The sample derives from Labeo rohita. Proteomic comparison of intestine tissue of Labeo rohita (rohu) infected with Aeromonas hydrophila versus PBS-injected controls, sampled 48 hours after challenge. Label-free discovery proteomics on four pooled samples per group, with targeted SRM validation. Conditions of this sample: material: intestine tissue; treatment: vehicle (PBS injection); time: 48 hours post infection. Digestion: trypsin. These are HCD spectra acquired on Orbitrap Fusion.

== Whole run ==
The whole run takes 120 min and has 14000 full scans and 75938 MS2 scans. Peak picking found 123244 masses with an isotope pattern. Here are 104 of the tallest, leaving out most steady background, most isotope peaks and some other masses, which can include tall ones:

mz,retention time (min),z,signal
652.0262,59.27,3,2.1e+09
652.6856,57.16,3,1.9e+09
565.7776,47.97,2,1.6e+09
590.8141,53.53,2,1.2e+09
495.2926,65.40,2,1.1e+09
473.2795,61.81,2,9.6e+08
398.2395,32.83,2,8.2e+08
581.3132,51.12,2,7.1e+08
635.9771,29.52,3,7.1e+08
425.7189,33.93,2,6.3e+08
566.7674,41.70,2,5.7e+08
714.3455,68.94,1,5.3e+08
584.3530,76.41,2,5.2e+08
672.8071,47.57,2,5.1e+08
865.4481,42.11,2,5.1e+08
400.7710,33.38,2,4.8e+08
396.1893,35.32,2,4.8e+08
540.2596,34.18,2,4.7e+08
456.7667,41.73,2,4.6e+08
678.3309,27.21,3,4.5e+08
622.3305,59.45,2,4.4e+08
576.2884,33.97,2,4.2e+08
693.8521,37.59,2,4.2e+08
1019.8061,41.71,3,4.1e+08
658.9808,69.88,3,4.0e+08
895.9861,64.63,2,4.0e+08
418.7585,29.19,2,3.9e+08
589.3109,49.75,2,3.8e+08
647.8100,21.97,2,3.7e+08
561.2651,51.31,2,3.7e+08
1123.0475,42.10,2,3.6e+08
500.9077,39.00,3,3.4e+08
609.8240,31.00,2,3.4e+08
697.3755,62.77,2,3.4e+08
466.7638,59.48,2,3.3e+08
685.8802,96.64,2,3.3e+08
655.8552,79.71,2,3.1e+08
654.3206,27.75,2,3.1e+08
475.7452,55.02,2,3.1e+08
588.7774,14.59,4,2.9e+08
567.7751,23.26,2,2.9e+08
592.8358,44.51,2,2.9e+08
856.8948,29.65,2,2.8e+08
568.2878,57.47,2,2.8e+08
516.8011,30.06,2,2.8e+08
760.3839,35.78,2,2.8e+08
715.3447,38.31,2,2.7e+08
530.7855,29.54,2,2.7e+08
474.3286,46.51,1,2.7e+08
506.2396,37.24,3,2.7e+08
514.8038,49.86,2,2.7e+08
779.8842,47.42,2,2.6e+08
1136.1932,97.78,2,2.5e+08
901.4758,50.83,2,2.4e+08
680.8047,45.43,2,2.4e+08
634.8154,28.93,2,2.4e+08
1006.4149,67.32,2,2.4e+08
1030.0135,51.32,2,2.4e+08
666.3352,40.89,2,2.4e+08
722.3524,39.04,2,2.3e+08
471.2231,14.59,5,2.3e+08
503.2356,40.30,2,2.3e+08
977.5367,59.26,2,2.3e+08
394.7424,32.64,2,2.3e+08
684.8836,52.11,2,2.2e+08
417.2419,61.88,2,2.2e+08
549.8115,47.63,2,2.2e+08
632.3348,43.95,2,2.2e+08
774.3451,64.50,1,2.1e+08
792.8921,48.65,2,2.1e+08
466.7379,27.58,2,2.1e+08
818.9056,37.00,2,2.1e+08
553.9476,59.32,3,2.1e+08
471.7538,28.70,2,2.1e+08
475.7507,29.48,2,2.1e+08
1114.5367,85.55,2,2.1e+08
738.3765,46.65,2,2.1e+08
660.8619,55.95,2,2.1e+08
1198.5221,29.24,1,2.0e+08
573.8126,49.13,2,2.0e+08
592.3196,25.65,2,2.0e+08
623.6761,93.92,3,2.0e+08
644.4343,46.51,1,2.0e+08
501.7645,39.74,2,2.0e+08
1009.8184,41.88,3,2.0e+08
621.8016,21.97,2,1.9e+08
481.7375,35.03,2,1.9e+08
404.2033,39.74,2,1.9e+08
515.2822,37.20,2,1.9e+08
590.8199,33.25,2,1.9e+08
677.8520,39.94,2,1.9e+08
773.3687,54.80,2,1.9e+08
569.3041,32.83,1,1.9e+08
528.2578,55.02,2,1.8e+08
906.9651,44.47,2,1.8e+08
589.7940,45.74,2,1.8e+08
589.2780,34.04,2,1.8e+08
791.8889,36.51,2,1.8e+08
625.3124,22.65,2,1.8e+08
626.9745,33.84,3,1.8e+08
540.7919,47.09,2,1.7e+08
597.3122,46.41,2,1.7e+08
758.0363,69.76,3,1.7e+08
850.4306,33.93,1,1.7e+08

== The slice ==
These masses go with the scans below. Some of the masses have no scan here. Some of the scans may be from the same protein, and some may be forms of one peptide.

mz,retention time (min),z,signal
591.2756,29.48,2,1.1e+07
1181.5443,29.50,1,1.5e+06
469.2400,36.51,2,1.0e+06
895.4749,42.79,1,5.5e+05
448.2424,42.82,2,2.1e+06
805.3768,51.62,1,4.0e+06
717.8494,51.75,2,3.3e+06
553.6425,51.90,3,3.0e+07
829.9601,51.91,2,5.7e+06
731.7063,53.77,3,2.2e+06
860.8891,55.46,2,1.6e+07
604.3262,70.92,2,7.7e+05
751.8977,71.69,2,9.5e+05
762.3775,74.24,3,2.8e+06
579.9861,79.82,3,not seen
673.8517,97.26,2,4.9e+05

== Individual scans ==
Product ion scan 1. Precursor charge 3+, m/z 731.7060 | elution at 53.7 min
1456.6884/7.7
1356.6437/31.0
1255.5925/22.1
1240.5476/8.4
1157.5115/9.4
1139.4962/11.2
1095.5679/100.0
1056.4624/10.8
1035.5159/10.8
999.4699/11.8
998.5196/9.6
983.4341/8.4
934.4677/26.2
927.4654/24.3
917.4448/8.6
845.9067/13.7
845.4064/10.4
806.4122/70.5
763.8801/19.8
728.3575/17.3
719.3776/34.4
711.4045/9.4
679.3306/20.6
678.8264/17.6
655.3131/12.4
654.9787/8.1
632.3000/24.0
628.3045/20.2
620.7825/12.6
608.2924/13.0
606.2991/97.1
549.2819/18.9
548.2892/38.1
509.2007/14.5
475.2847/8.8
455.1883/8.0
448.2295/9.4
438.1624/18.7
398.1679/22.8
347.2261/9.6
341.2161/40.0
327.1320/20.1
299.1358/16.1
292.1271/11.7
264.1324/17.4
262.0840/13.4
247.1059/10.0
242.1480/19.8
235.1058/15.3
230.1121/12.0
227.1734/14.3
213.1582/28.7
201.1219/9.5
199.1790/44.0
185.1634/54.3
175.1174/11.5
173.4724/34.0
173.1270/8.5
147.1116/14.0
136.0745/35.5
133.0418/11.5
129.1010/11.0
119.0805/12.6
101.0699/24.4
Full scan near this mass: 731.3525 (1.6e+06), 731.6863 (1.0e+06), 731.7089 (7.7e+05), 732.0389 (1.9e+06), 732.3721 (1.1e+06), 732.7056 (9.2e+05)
First choice: VLQYYAVTC(cam)PASEHVQTVK
Est. probability: 99%
Assignments: 101.0699 (immonium Q) | 129.1010 (y_1-H2O) | 133.0418 (immonium C(cam)) | 136.0745 (immonium Y) | 147.1116 (y_1) | 185.1634 (a_2) | 213.1582 (b_2) | 341.2161 (b_3) | 347.2261 (y_3) | 398.1679 (internal YYA) | 455.1883 (internal QYY) | 475.2847 (y_4) | 548.2892 (y_10++) | 628.3045 (y_11++) | 678.8264 (y_12++) | 679.3306 (y_12++ 13C) | 711.4045 (y_6) | 728.3575 (y_13++) | 763.8801 (y_14++) | 845.4064 (y_15++) | 845.9067 (y_15++ 13C) | 998.5196 (y_9) | 1095.5679 (y_10) | 1255.5925 (y_11) | 1356.6437 (y_12)
Probably co-isolated: LIYDHQNDGTTQSLGTC(cam)LR (3+, m/z 731.35): 175.1174 (y_1) | 227.1734 (b_2) | 448.2295 (y_3) | 606.2991 (y_5) | 719.3776 (y_6) | 806.4122 (y_7) | 934.4677 (y_8) | 1035.5159 (y_9) | 1056.4624 (b_9) | 1157.5115 (b_10)

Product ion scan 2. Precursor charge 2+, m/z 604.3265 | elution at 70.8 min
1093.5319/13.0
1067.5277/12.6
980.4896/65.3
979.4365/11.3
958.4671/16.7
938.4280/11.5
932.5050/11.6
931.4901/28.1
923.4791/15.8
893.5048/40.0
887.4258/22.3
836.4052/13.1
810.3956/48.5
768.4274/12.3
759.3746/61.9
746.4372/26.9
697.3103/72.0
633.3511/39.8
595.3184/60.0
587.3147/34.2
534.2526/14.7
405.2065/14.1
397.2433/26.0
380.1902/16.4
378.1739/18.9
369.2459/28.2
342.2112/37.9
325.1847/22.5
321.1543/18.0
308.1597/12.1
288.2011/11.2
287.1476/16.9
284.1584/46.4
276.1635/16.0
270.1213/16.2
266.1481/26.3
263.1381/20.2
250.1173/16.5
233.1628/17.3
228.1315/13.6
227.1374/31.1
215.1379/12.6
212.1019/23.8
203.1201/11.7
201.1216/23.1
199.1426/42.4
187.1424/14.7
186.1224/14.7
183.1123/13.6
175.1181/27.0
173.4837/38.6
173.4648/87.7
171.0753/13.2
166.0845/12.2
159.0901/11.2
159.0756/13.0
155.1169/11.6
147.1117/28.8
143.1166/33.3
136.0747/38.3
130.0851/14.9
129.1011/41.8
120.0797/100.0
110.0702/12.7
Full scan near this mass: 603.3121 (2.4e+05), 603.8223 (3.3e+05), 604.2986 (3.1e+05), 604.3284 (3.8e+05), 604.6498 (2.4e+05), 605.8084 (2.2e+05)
First choice: QWFINTASLK
Est. probability: 90%
Assignments: 120.0797 (immonium F) | 129.1011 (y_1-H2O) | 130.0851 (y_1-NH3) | 147.1117 (y_1) | 159.0901 (immonium W) | 287.1476 (a_2) | 595.3184 (precursor-H2O++) | 633.3511 (y_6) | 746.4372 (y_7) | 893.5048 (y_8)

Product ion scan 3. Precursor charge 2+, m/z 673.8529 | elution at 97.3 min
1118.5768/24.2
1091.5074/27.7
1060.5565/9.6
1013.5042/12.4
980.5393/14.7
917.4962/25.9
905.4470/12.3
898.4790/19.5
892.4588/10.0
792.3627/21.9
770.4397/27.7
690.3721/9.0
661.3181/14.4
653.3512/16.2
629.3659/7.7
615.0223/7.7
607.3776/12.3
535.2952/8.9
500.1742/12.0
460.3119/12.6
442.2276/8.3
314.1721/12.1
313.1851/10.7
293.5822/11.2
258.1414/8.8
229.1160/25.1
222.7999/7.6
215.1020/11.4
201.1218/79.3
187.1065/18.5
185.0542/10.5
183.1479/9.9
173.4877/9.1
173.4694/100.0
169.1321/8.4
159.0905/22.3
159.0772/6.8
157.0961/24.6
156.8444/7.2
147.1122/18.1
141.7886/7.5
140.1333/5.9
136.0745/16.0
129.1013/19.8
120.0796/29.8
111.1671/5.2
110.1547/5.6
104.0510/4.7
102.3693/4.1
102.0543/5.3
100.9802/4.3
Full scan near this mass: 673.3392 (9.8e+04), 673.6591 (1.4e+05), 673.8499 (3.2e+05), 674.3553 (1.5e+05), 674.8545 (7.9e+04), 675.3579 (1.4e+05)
First choice: DLSNFYFSIIK
Est. probability: 99%
Assignments: 120.0796 (immonium F) | 129.1013 (y_1-H2O) | 136.0745 (immonium Y) | 147.1122 (y_1) | 201.1218 (a_2) | 229.1160 (b_2) | 460.3119 (y_4) | 607.3776 (y_5) | 770.4397 (y_6) | 917.4962 (y_7) | 1118.5768 (y_9)

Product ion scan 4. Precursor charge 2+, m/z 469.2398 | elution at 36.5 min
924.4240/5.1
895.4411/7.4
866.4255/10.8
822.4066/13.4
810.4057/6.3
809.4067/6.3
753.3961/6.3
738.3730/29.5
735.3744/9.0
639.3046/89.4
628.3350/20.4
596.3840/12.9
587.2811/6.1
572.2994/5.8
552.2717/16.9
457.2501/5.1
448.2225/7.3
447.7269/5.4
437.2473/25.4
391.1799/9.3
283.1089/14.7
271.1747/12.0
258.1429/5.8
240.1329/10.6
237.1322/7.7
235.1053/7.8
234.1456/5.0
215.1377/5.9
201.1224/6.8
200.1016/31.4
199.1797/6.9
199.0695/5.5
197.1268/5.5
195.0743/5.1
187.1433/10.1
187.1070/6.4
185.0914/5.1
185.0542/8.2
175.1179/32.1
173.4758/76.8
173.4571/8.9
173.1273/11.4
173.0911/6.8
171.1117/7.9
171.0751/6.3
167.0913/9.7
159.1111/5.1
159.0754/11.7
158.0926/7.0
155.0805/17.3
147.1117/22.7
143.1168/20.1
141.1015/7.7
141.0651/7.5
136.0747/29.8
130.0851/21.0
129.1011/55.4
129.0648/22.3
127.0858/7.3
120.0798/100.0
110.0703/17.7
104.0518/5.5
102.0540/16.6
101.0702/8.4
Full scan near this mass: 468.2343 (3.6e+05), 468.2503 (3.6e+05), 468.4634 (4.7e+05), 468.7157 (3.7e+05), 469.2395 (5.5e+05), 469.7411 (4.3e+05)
First choice: AGAVSDYVR
Est. probability: 99%
Assignments: 101.0702 (a_2) | 129.0648 (b_2) | 136.0747 (immonium Y) | 158.0926 (y_1-NH3) | 175.1179 (y_1) | 200.1016 (b_3) | 240.1329 (internal AVS-H2O) | 258.1429 (internal AVS) | 437.2473 (y_3) | 552.2717 (y_4) | 639.3046 (y_5) | 738.3730 (y_6) | 809.4067 (y_7) | 810.4057 (y_7 13C) | 866.4255 (y_8)

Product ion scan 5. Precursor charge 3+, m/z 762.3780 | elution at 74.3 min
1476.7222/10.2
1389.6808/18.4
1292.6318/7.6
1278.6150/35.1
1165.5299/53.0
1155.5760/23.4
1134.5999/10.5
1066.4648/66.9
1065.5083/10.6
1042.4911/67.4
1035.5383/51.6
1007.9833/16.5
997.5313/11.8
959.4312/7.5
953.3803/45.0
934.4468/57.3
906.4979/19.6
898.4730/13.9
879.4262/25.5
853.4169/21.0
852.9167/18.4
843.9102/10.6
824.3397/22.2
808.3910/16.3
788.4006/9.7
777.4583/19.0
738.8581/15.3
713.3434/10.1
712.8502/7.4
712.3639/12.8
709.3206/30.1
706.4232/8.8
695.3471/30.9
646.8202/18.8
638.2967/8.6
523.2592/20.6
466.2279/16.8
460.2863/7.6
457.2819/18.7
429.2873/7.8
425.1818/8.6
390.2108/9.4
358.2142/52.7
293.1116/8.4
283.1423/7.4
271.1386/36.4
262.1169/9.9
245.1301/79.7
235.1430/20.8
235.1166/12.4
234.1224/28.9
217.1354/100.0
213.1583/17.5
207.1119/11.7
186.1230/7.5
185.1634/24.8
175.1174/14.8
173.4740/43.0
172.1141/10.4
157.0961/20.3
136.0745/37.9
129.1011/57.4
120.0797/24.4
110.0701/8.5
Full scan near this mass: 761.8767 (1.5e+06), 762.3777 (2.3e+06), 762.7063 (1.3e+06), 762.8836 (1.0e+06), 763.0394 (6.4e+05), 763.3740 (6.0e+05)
First choice: GVNFYEVSPHIYAVADNAYR
Est. probability: 90%
Assignments: 110.0701 (immonium H) | 120.0797 (immonium F) | 129.1011 (a_2) | 136.0745 (immonium Y) | 157.0961 (b_2) | 175.1174 (y_1) | 271.1386 (b_3) | 425.1818 (internal NFY) | 523.2592 (y_4) | 646.8202 (y_11++) | 695.3471 (y_12++) | 709.3206 (y_6) | 738.8581 (y_13++) | 788.4006 (y_14++) | 808.3910 (y_7) | 843.9102 (y_15-H2O++) | 852.9167 (y_15++) | 853.4169 (y_15++ 13C) | 879.4262 (y_8) | 934.4468 (y_16++) | 1007.9833 (y_17++) | 1042.4911 (y_9) | 1155.5760 (y_10) | 1292.6318 (y_11) | 1389.6808 (y_12) | 1476.7222 (y_13)

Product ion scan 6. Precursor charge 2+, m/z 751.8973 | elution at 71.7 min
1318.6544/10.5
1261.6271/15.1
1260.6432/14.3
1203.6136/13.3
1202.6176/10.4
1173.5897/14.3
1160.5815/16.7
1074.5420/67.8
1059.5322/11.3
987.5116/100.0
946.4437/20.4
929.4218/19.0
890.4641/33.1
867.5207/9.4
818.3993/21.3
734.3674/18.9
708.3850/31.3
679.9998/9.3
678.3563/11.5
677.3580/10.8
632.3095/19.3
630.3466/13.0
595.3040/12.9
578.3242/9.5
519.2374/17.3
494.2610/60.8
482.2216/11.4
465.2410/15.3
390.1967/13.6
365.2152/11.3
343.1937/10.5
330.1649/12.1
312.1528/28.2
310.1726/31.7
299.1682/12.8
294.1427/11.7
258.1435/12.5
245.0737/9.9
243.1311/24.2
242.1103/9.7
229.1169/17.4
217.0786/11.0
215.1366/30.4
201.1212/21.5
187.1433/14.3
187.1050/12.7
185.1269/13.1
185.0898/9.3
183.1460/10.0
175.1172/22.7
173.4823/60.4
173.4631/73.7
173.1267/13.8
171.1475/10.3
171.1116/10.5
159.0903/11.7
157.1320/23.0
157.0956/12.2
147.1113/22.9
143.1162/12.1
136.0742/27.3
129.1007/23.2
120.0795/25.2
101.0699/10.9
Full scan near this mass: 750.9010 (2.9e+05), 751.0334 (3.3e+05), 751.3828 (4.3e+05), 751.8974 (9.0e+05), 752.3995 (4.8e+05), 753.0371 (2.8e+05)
First choice: ELSVSPPYGADVLR
Est. probability: 99%
Assignments: 136.0742 (immonium Y) | 175.1172 (y_1) | 215.1366 (a_2) | 243.1311 (b_2) | 312.1528 (b_3-H2O) | 330.1649 (b_3) | 494.2610 (y_9++) | 595.3040 (b_6-H2O) | 630.3466 (y_6) | 678.3563 (y_13-H2O++) | 890.4641 (y_8) | 987.5116 (y_9) | 1074.5420 (y_10) | 1260.6432 (y_12)

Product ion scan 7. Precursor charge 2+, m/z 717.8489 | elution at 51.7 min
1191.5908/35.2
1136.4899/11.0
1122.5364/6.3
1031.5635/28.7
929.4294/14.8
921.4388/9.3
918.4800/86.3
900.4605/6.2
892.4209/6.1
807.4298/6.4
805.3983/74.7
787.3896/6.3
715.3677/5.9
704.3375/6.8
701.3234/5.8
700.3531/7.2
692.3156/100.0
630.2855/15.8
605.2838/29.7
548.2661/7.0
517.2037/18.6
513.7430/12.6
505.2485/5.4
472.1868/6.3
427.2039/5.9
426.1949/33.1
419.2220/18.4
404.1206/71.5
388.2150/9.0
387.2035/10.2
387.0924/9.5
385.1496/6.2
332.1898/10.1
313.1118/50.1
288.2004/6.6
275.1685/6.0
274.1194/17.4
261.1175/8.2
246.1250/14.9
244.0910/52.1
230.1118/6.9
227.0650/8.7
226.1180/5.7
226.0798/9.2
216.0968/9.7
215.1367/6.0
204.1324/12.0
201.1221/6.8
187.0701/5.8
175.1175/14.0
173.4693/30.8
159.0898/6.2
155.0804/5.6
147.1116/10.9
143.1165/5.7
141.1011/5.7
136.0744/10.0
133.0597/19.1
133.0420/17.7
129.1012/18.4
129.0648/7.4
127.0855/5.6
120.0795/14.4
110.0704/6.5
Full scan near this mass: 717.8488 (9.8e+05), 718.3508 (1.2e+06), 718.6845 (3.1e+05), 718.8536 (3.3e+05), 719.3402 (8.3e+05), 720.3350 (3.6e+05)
First choice: DQC(cam)ILISGESGAGK
Est. probability: 99%
Assignments: 129.0648 (internal GA) | 129.1012 (y_1-H2O) | 133.0420 (immonium C(cam)) | 147.1116 (y_1) | 187.0701 (internal GE) | 201.1221 (internal IS) | 204.1324 (y_2) | 216.0968 (a_2) | 226.0798 (b_2-H2O) | 227.0650 (b_2-NH3) | 244.0910 (b_2) | 246.1250 (internal C(cam)I-CO) | 274.1194 (internal C(cam)I) | 275.1685 (y_3) | 332.1898 (y_4) | 387.0924 (b_3-NH3) | 387.2035 (internal C(cam)IL) | 404.1206 (b_3) | 419.2220 (y_5) | 517.2037 (b_4) | 548.2661 (y_6) | 605.2838 (y_7) | 630.2855 (b_5) | 692.3156 (y_8) | 787.3896 (y_9-H2O) | 805.3983 (y_9) | 918.4800 (y_10) | 1031.5635 (y_11) | 1191.5908 (y_12)

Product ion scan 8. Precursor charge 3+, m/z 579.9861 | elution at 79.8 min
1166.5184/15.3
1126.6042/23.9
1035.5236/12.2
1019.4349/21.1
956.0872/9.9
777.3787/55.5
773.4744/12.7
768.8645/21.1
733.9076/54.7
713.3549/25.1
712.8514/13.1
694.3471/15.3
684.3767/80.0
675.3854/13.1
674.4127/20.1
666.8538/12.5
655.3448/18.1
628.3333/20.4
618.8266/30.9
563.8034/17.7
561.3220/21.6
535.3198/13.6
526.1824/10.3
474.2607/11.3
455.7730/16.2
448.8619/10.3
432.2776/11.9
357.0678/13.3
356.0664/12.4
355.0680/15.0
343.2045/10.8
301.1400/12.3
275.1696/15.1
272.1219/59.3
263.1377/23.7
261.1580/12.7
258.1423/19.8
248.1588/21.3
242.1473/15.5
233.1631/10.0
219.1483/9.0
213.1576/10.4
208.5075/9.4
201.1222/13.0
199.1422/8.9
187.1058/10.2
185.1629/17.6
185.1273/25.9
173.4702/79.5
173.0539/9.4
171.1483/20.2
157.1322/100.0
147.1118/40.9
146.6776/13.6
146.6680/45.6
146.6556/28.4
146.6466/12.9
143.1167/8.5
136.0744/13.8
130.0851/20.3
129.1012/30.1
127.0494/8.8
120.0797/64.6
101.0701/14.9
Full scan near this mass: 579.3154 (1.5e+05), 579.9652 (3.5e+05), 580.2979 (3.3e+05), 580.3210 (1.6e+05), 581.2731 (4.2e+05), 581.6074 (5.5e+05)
First choice: GDVVLQSEHVIEALTK
Est. probability: 99%
Assignments: 101.0701 (immonium Q) | 129.1012 (y_1-H2O) | 130.0851 (y_1-NH3) | 147.1118 (y_1) | 173.0539 (b_2) | 248.1588 (y_2) | 272.1219 (b_3) | 432.2776 (y_4) | 455.7730 (y_8++) | 561.3220 (y_5) | 563.8034 (y_10++) | 618.8266 (y_11-H2O++) | 674.4127 (y_6) | 684.3767 (y_12++) | 733.9076 (y_13++) | 773.4744 (y_7) | 1126.6042 (y_10)

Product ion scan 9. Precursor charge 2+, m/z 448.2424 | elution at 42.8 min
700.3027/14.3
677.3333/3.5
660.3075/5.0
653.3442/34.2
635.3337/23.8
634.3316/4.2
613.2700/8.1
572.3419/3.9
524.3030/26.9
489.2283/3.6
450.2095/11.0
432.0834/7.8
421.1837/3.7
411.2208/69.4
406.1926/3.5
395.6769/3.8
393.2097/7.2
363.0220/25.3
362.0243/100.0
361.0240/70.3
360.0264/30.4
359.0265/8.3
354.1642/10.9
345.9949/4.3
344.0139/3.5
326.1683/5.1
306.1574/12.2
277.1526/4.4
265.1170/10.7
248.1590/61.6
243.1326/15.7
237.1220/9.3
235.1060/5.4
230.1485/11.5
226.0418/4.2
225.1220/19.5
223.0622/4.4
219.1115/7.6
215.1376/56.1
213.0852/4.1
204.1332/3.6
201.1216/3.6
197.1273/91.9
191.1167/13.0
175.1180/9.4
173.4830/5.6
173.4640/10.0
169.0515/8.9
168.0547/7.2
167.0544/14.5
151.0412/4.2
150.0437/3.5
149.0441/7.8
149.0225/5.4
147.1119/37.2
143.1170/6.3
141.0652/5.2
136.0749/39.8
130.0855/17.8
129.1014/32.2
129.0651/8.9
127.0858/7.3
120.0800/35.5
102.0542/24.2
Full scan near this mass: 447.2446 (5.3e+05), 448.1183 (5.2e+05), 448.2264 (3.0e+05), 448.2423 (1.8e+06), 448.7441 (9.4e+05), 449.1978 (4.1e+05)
First choice: ELEIYTK
Est. probability: 99%
Assignments: 102.0542 (a_1) | 129.1014 (y_1-H2O) | 130.0855 (y_1-NH3) | 136.0749 (immonium Y) | 147.1119 (y_1) | 215.1376 (a_2) | 225.1220 (b_2-H2O) | 230.1485 (y_2-H2O) | 237.1220 (internal YT-CO) | 243.1326 (b_2) | 248.1590 (y_2) | 265.1170 (internal YT) | 277.1526 (internal IY) | 354.1642 (b_3-H2O) | 393.2097 (y_3-H2O) | 406.1926 (internal EIY) | 411.2208 (y_3) | 524.3030 (y_4) | 635.3337 (y_5-H2O) | 653.3442 (y_5)

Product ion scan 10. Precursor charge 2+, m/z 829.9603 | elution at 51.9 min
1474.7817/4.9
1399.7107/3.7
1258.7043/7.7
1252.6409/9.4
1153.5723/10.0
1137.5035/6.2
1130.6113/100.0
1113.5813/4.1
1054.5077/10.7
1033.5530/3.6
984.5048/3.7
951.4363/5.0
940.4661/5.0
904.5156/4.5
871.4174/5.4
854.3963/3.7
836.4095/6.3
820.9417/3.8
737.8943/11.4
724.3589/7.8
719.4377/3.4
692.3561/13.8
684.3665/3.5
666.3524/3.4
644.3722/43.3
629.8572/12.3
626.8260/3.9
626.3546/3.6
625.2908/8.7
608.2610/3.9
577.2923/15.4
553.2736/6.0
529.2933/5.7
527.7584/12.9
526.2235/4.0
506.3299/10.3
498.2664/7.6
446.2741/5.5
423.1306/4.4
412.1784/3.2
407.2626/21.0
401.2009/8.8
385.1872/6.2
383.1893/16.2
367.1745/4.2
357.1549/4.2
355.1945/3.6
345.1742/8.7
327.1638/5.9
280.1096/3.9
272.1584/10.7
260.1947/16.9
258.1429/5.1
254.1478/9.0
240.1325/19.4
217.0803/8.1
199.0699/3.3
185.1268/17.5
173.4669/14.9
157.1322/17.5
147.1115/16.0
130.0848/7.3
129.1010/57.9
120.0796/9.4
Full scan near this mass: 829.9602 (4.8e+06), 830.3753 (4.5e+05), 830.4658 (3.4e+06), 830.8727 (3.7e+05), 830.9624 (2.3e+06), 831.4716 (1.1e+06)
First choice: ALSEKPENANVVFLK
Est. probability: 99%
Assignments: 120.0796 (immonium F) | 129.1010 (y_1-H2O) | 130.0848 (y_1-NH3) | 147.1115 (y_1) | 157.1322 (a_2) | 185.1268 (b_2) | 199.0699 (internal SE-H2O) | 217.0803 (internal SE) | 240.1325 (internal EK-H2O) | 254.1478 (b_3-H2O) | 258.1429 (internal EK) | 260.1947 (y_2) | 272.1584 (b_3) | 327.1638 (internal SEK-H2O) | 345.1742 (internal SEK) | 355.1945 (internal EKP) | 383.1893 (b_4-H2O) | 401.2009 (b_4) | 407.2626 (y_3) | 412.1784 (internal PENA) | 506.3299 (y_4) | 526.2235 (internal PENAN) | 527.7584 (b_10++) | 529.2933 (b_5) | 577.2923 (b_11++) | 625.2908 (internal PENANV) | 626.8260 (b_12++) | 629.8572 (y_11++) | 719.4377 (y_6) | 737.8943 (y_13++) | 820.9417 (precursor-H2O++) | 904.5156 (y_8) | 940.4661 (b_9) | 1033.5530 (y_9) | 1054.5077 (b_10) | 1113.5813 (y_10-NH3) | 1130.6113 (y_10) | 1153.5723 (b_11) | 1252.6409 (b_12) | 1258.7043 (y_11) | 1399.7107 (b_13) | 1474.7817 (y_13)

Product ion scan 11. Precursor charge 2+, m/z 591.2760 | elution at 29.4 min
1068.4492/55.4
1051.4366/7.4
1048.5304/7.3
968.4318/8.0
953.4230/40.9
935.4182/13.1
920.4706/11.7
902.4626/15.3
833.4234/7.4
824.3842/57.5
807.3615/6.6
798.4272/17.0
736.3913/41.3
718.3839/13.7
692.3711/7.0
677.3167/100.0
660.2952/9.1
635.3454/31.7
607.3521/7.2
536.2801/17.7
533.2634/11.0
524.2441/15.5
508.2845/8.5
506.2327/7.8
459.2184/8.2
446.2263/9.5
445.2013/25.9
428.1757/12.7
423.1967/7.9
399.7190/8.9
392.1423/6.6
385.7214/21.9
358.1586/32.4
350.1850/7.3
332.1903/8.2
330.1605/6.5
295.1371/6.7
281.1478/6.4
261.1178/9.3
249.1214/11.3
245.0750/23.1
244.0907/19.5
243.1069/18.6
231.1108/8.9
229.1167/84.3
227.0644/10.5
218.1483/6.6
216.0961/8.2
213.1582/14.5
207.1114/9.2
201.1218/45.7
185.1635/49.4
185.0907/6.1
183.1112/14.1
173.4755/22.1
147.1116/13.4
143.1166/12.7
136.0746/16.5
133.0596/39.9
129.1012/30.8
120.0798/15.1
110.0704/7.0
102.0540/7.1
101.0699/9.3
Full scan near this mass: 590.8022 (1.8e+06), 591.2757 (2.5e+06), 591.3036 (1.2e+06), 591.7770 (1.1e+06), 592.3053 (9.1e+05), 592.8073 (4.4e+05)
First choice: IDEFSGSNNAK
Est. probability: 99%
Assignments: 102.0540 (immonium E) | 120.0798 (immonium F) | 129.1012 (y_1-H2O) | 147.1116 (y_1) | 201.1218 (a_2) | 218.1483 (y_2) | 227.0644 (internal DE-H2O) | 229.1167 (b_2) | 245.0750 (internal DE) | 330.1605 (a_3) | 332.1903 (y_3) | 358.1586 (b_3) | 392.1423 (internal DEF) | 533.2634 (y_5) | 660.2952 (y_7-NH3) | 677.3167 (y_7) | 807.3615 (y_8-NH3) | 824.3842 (y_8) | 935.4182 (y_9-H2O) | 953.4230 (y_9) | 1068.4492 (y_10)

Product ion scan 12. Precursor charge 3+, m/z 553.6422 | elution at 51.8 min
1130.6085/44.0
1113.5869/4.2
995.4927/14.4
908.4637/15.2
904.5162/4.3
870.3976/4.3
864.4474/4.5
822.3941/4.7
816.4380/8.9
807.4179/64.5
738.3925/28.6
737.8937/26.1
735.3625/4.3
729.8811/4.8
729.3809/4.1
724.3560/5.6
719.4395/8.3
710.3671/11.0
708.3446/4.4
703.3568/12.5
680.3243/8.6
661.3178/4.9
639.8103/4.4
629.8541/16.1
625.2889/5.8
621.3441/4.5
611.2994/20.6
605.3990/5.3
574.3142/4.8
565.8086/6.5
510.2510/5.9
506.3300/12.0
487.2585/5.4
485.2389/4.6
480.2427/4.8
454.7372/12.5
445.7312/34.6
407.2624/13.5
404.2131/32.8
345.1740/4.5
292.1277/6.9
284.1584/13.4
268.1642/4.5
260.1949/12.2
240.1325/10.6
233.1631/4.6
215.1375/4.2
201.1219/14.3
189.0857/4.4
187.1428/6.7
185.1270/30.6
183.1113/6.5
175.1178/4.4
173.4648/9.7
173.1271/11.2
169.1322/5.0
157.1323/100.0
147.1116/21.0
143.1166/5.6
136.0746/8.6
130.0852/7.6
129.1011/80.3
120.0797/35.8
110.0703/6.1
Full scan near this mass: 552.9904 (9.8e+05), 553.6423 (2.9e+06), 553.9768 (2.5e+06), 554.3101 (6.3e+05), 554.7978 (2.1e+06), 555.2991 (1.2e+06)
The same neutral mass as scan 10, at another charge and at about the same time. Shared peaks include that scan's y_2, y_3, y_4, y_6, y_8, y_10, y_11++ and y_13++.
First choice: ALSEKPENANVVFLK
Est. probability: 99%
Assignments: 120.0797 (immonium F) | 129.1011 (y_1-H2O) | 130.0852 (y_1-NH3) | 147.1116 (y_1) | 157.1323 (a_2) | 185.1270 (b_2) | 260.1949 (y_2) | 345.1740 (internal SEK) | 407.2624 (y_3) | 506.3300 (y_4) | 565.8086 (y_10++) | 605.3990 (y_5) | 621.3441 (y_11-NH3++) | 625.2889 (internal PENANV) | 629.8541 (y_11++) | 719.4395 (y_6) | 729.3809 (y_13-NH3++) | 729.8811 (y_13-NH3++ 13C) | 737.8937 (y_13++) | 738.3925 (y_13++ 13C) | 904.5162 (y_8) | 1113.5869 (y_10-NH3) | 1130.6085 (y_10)

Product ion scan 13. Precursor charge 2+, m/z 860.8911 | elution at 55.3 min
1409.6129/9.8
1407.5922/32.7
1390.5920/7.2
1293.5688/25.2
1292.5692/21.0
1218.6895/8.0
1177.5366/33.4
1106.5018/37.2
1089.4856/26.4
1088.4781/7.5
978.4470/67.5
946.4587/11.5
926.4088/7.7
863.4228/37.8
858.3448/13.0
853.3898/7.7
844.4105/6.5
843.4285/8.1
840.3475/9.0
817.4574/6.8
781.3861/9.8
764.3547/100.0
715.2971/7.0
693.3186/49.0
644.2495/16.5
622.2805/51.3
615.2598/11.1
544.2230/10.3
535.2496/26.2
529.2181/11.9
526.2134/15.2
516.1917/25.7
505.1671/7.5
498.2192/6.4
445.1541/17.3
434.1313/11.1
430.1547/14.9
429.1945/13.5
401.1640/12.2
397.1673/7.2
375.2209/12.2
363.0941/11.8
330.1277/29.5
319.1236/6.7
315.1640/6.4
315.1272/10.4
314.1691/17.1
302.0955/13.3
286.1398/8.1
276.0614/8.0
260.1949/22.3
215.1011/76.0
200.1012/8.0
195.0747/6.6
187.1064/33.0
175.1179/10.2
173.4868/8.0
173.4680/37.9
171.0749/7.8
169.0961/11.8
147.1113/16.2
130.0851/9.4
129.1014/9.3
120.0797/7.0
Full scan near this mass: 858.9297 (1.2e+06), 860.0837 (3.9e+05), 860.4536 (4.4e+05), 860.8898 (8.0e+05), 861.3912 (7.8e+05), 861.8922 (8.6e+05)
First choice: VDVDDAQDVAASC(cam)DIK
Est. probability: 99%
Assignments: 129.1014 (y_1-H2O) | 130.0851 (y_1-NH3) | 147.1113 (y_1) | 187.1064 (a_2) | 200.1012 (internal AQ) | 215.1011 (b_2) | 260.1949 (y_2) | 276.0614 (internal C(cam)D) | 286.1398 (internal DVA) | 302.0955 (internal DDA) | 314.1691 (b_3) | 315.1272 (internal DAQ) | 330.1277 (internal DVD) | 363.0941 (internal SC(cam)D) | 375.2209 (y_3) | 401.1640 (internal VDDA) | 429.1945 (b_4) | 430.1547 (internal DDAQ) | 434.1313 (internal ASC(cam)D) | 445.1541 (internal DVDD) | 526.2134 (b_5-H2O) | 535.2496 (y_4) | 544.2230 (b_5) | 615.2598 (b_6) | 622.2805 (y_5) | 693.3186 (y_6) | 764.3547 (y_7) | 858.3448 (b_8) | 863.4228 (y_8) | 978.4470 (y_9) | 1089.4856 (y_10-NH3) | 1106.5018 (y_10) | 1177.5366 (y_11) | 1292.5692 (y_12) | 1293.5688 (y_12 13C) | 1407.5922 (y_13)

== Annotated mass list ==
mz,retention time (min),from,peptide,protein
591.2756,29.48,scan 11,IDEFSGSNNAK,15-oxoprostaglandin 13-reductase (A0A498MY16)
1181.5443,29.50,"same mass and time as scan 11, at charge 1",IDEFSGSNNAK,15-oxoprostaglandin 13-reductase (A0A498MY16)
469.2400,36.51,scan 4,AGAVSDYVR,QRSL1
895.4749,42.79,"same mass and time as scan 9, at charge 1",ELEIYTK,Unconventional myosin-Ic (A0ABQ8M132)
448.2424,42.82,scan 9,ELEIYTK,Unconventional myosin-Ic (A0ABQ8M132)
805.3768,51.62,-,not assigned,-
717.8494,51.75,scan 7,DQC(cam)ILISGESGAGK,Unconventional myosin-Ic (A0ABQ8M132)
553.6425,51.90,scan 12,ALSEKPENANVVFLK,15-oxoprostaglandin 13-reductase (A0A498MY16)
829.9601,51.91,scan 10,ALSEKPENANVVFLK,15-oxoprostaglandin 13-reductase (A0A498MY16)
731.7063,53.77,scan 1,VLQYYAVTC(cam)PASEHVQTVK,Unconventional myosin-Ic (A0ABQ8M132)
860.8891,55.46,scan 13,VDVDDAQDVAASC(cam)DIK,15-oxoprostaglandin 13-reductase (A0A498MY16)
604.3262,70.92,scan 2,QWFINTASLK,QRSL1
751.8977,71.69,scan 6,ELSVSPPYGADVLR,QRSL1
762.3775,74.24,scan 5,GVNFYEVSPHIYAVADNAYR,Unconventional myosin-Ic (A0ABQ8M132)
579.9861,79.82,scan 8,GDVVLQSEHVIEALTK,a variant or close relative of Unconventional myosin-Ic (A0ABQ8M132)
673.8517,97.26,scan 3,DLSNFYFSIIK,QRSL1

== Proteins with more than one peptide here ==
- Scans 1, 5, 7, 8 and 9: 5 peptides of Unconventional myosin-Ic (H4Q32_013197, A0ABQ8M132) or of its close relatives.
- Scans 2, 3, 4 and 6: 4 peptides of Glutamyl-tRNA(Gln) amidotransferase subunit A, mitochondrial (QRSL1, A0A498N5U1). These scans cover residues 853-862, 957-965, 1057-1070 and 1166-1176 of its 1384 residues.
- Scans 10, 11, 12 and 13: 3 peptides of 15-oxoprostaglandin 13-reductase (ROHU_024124, A0A498MY16). These scans cover residues 232-262 and 276-286 of its 295 residues.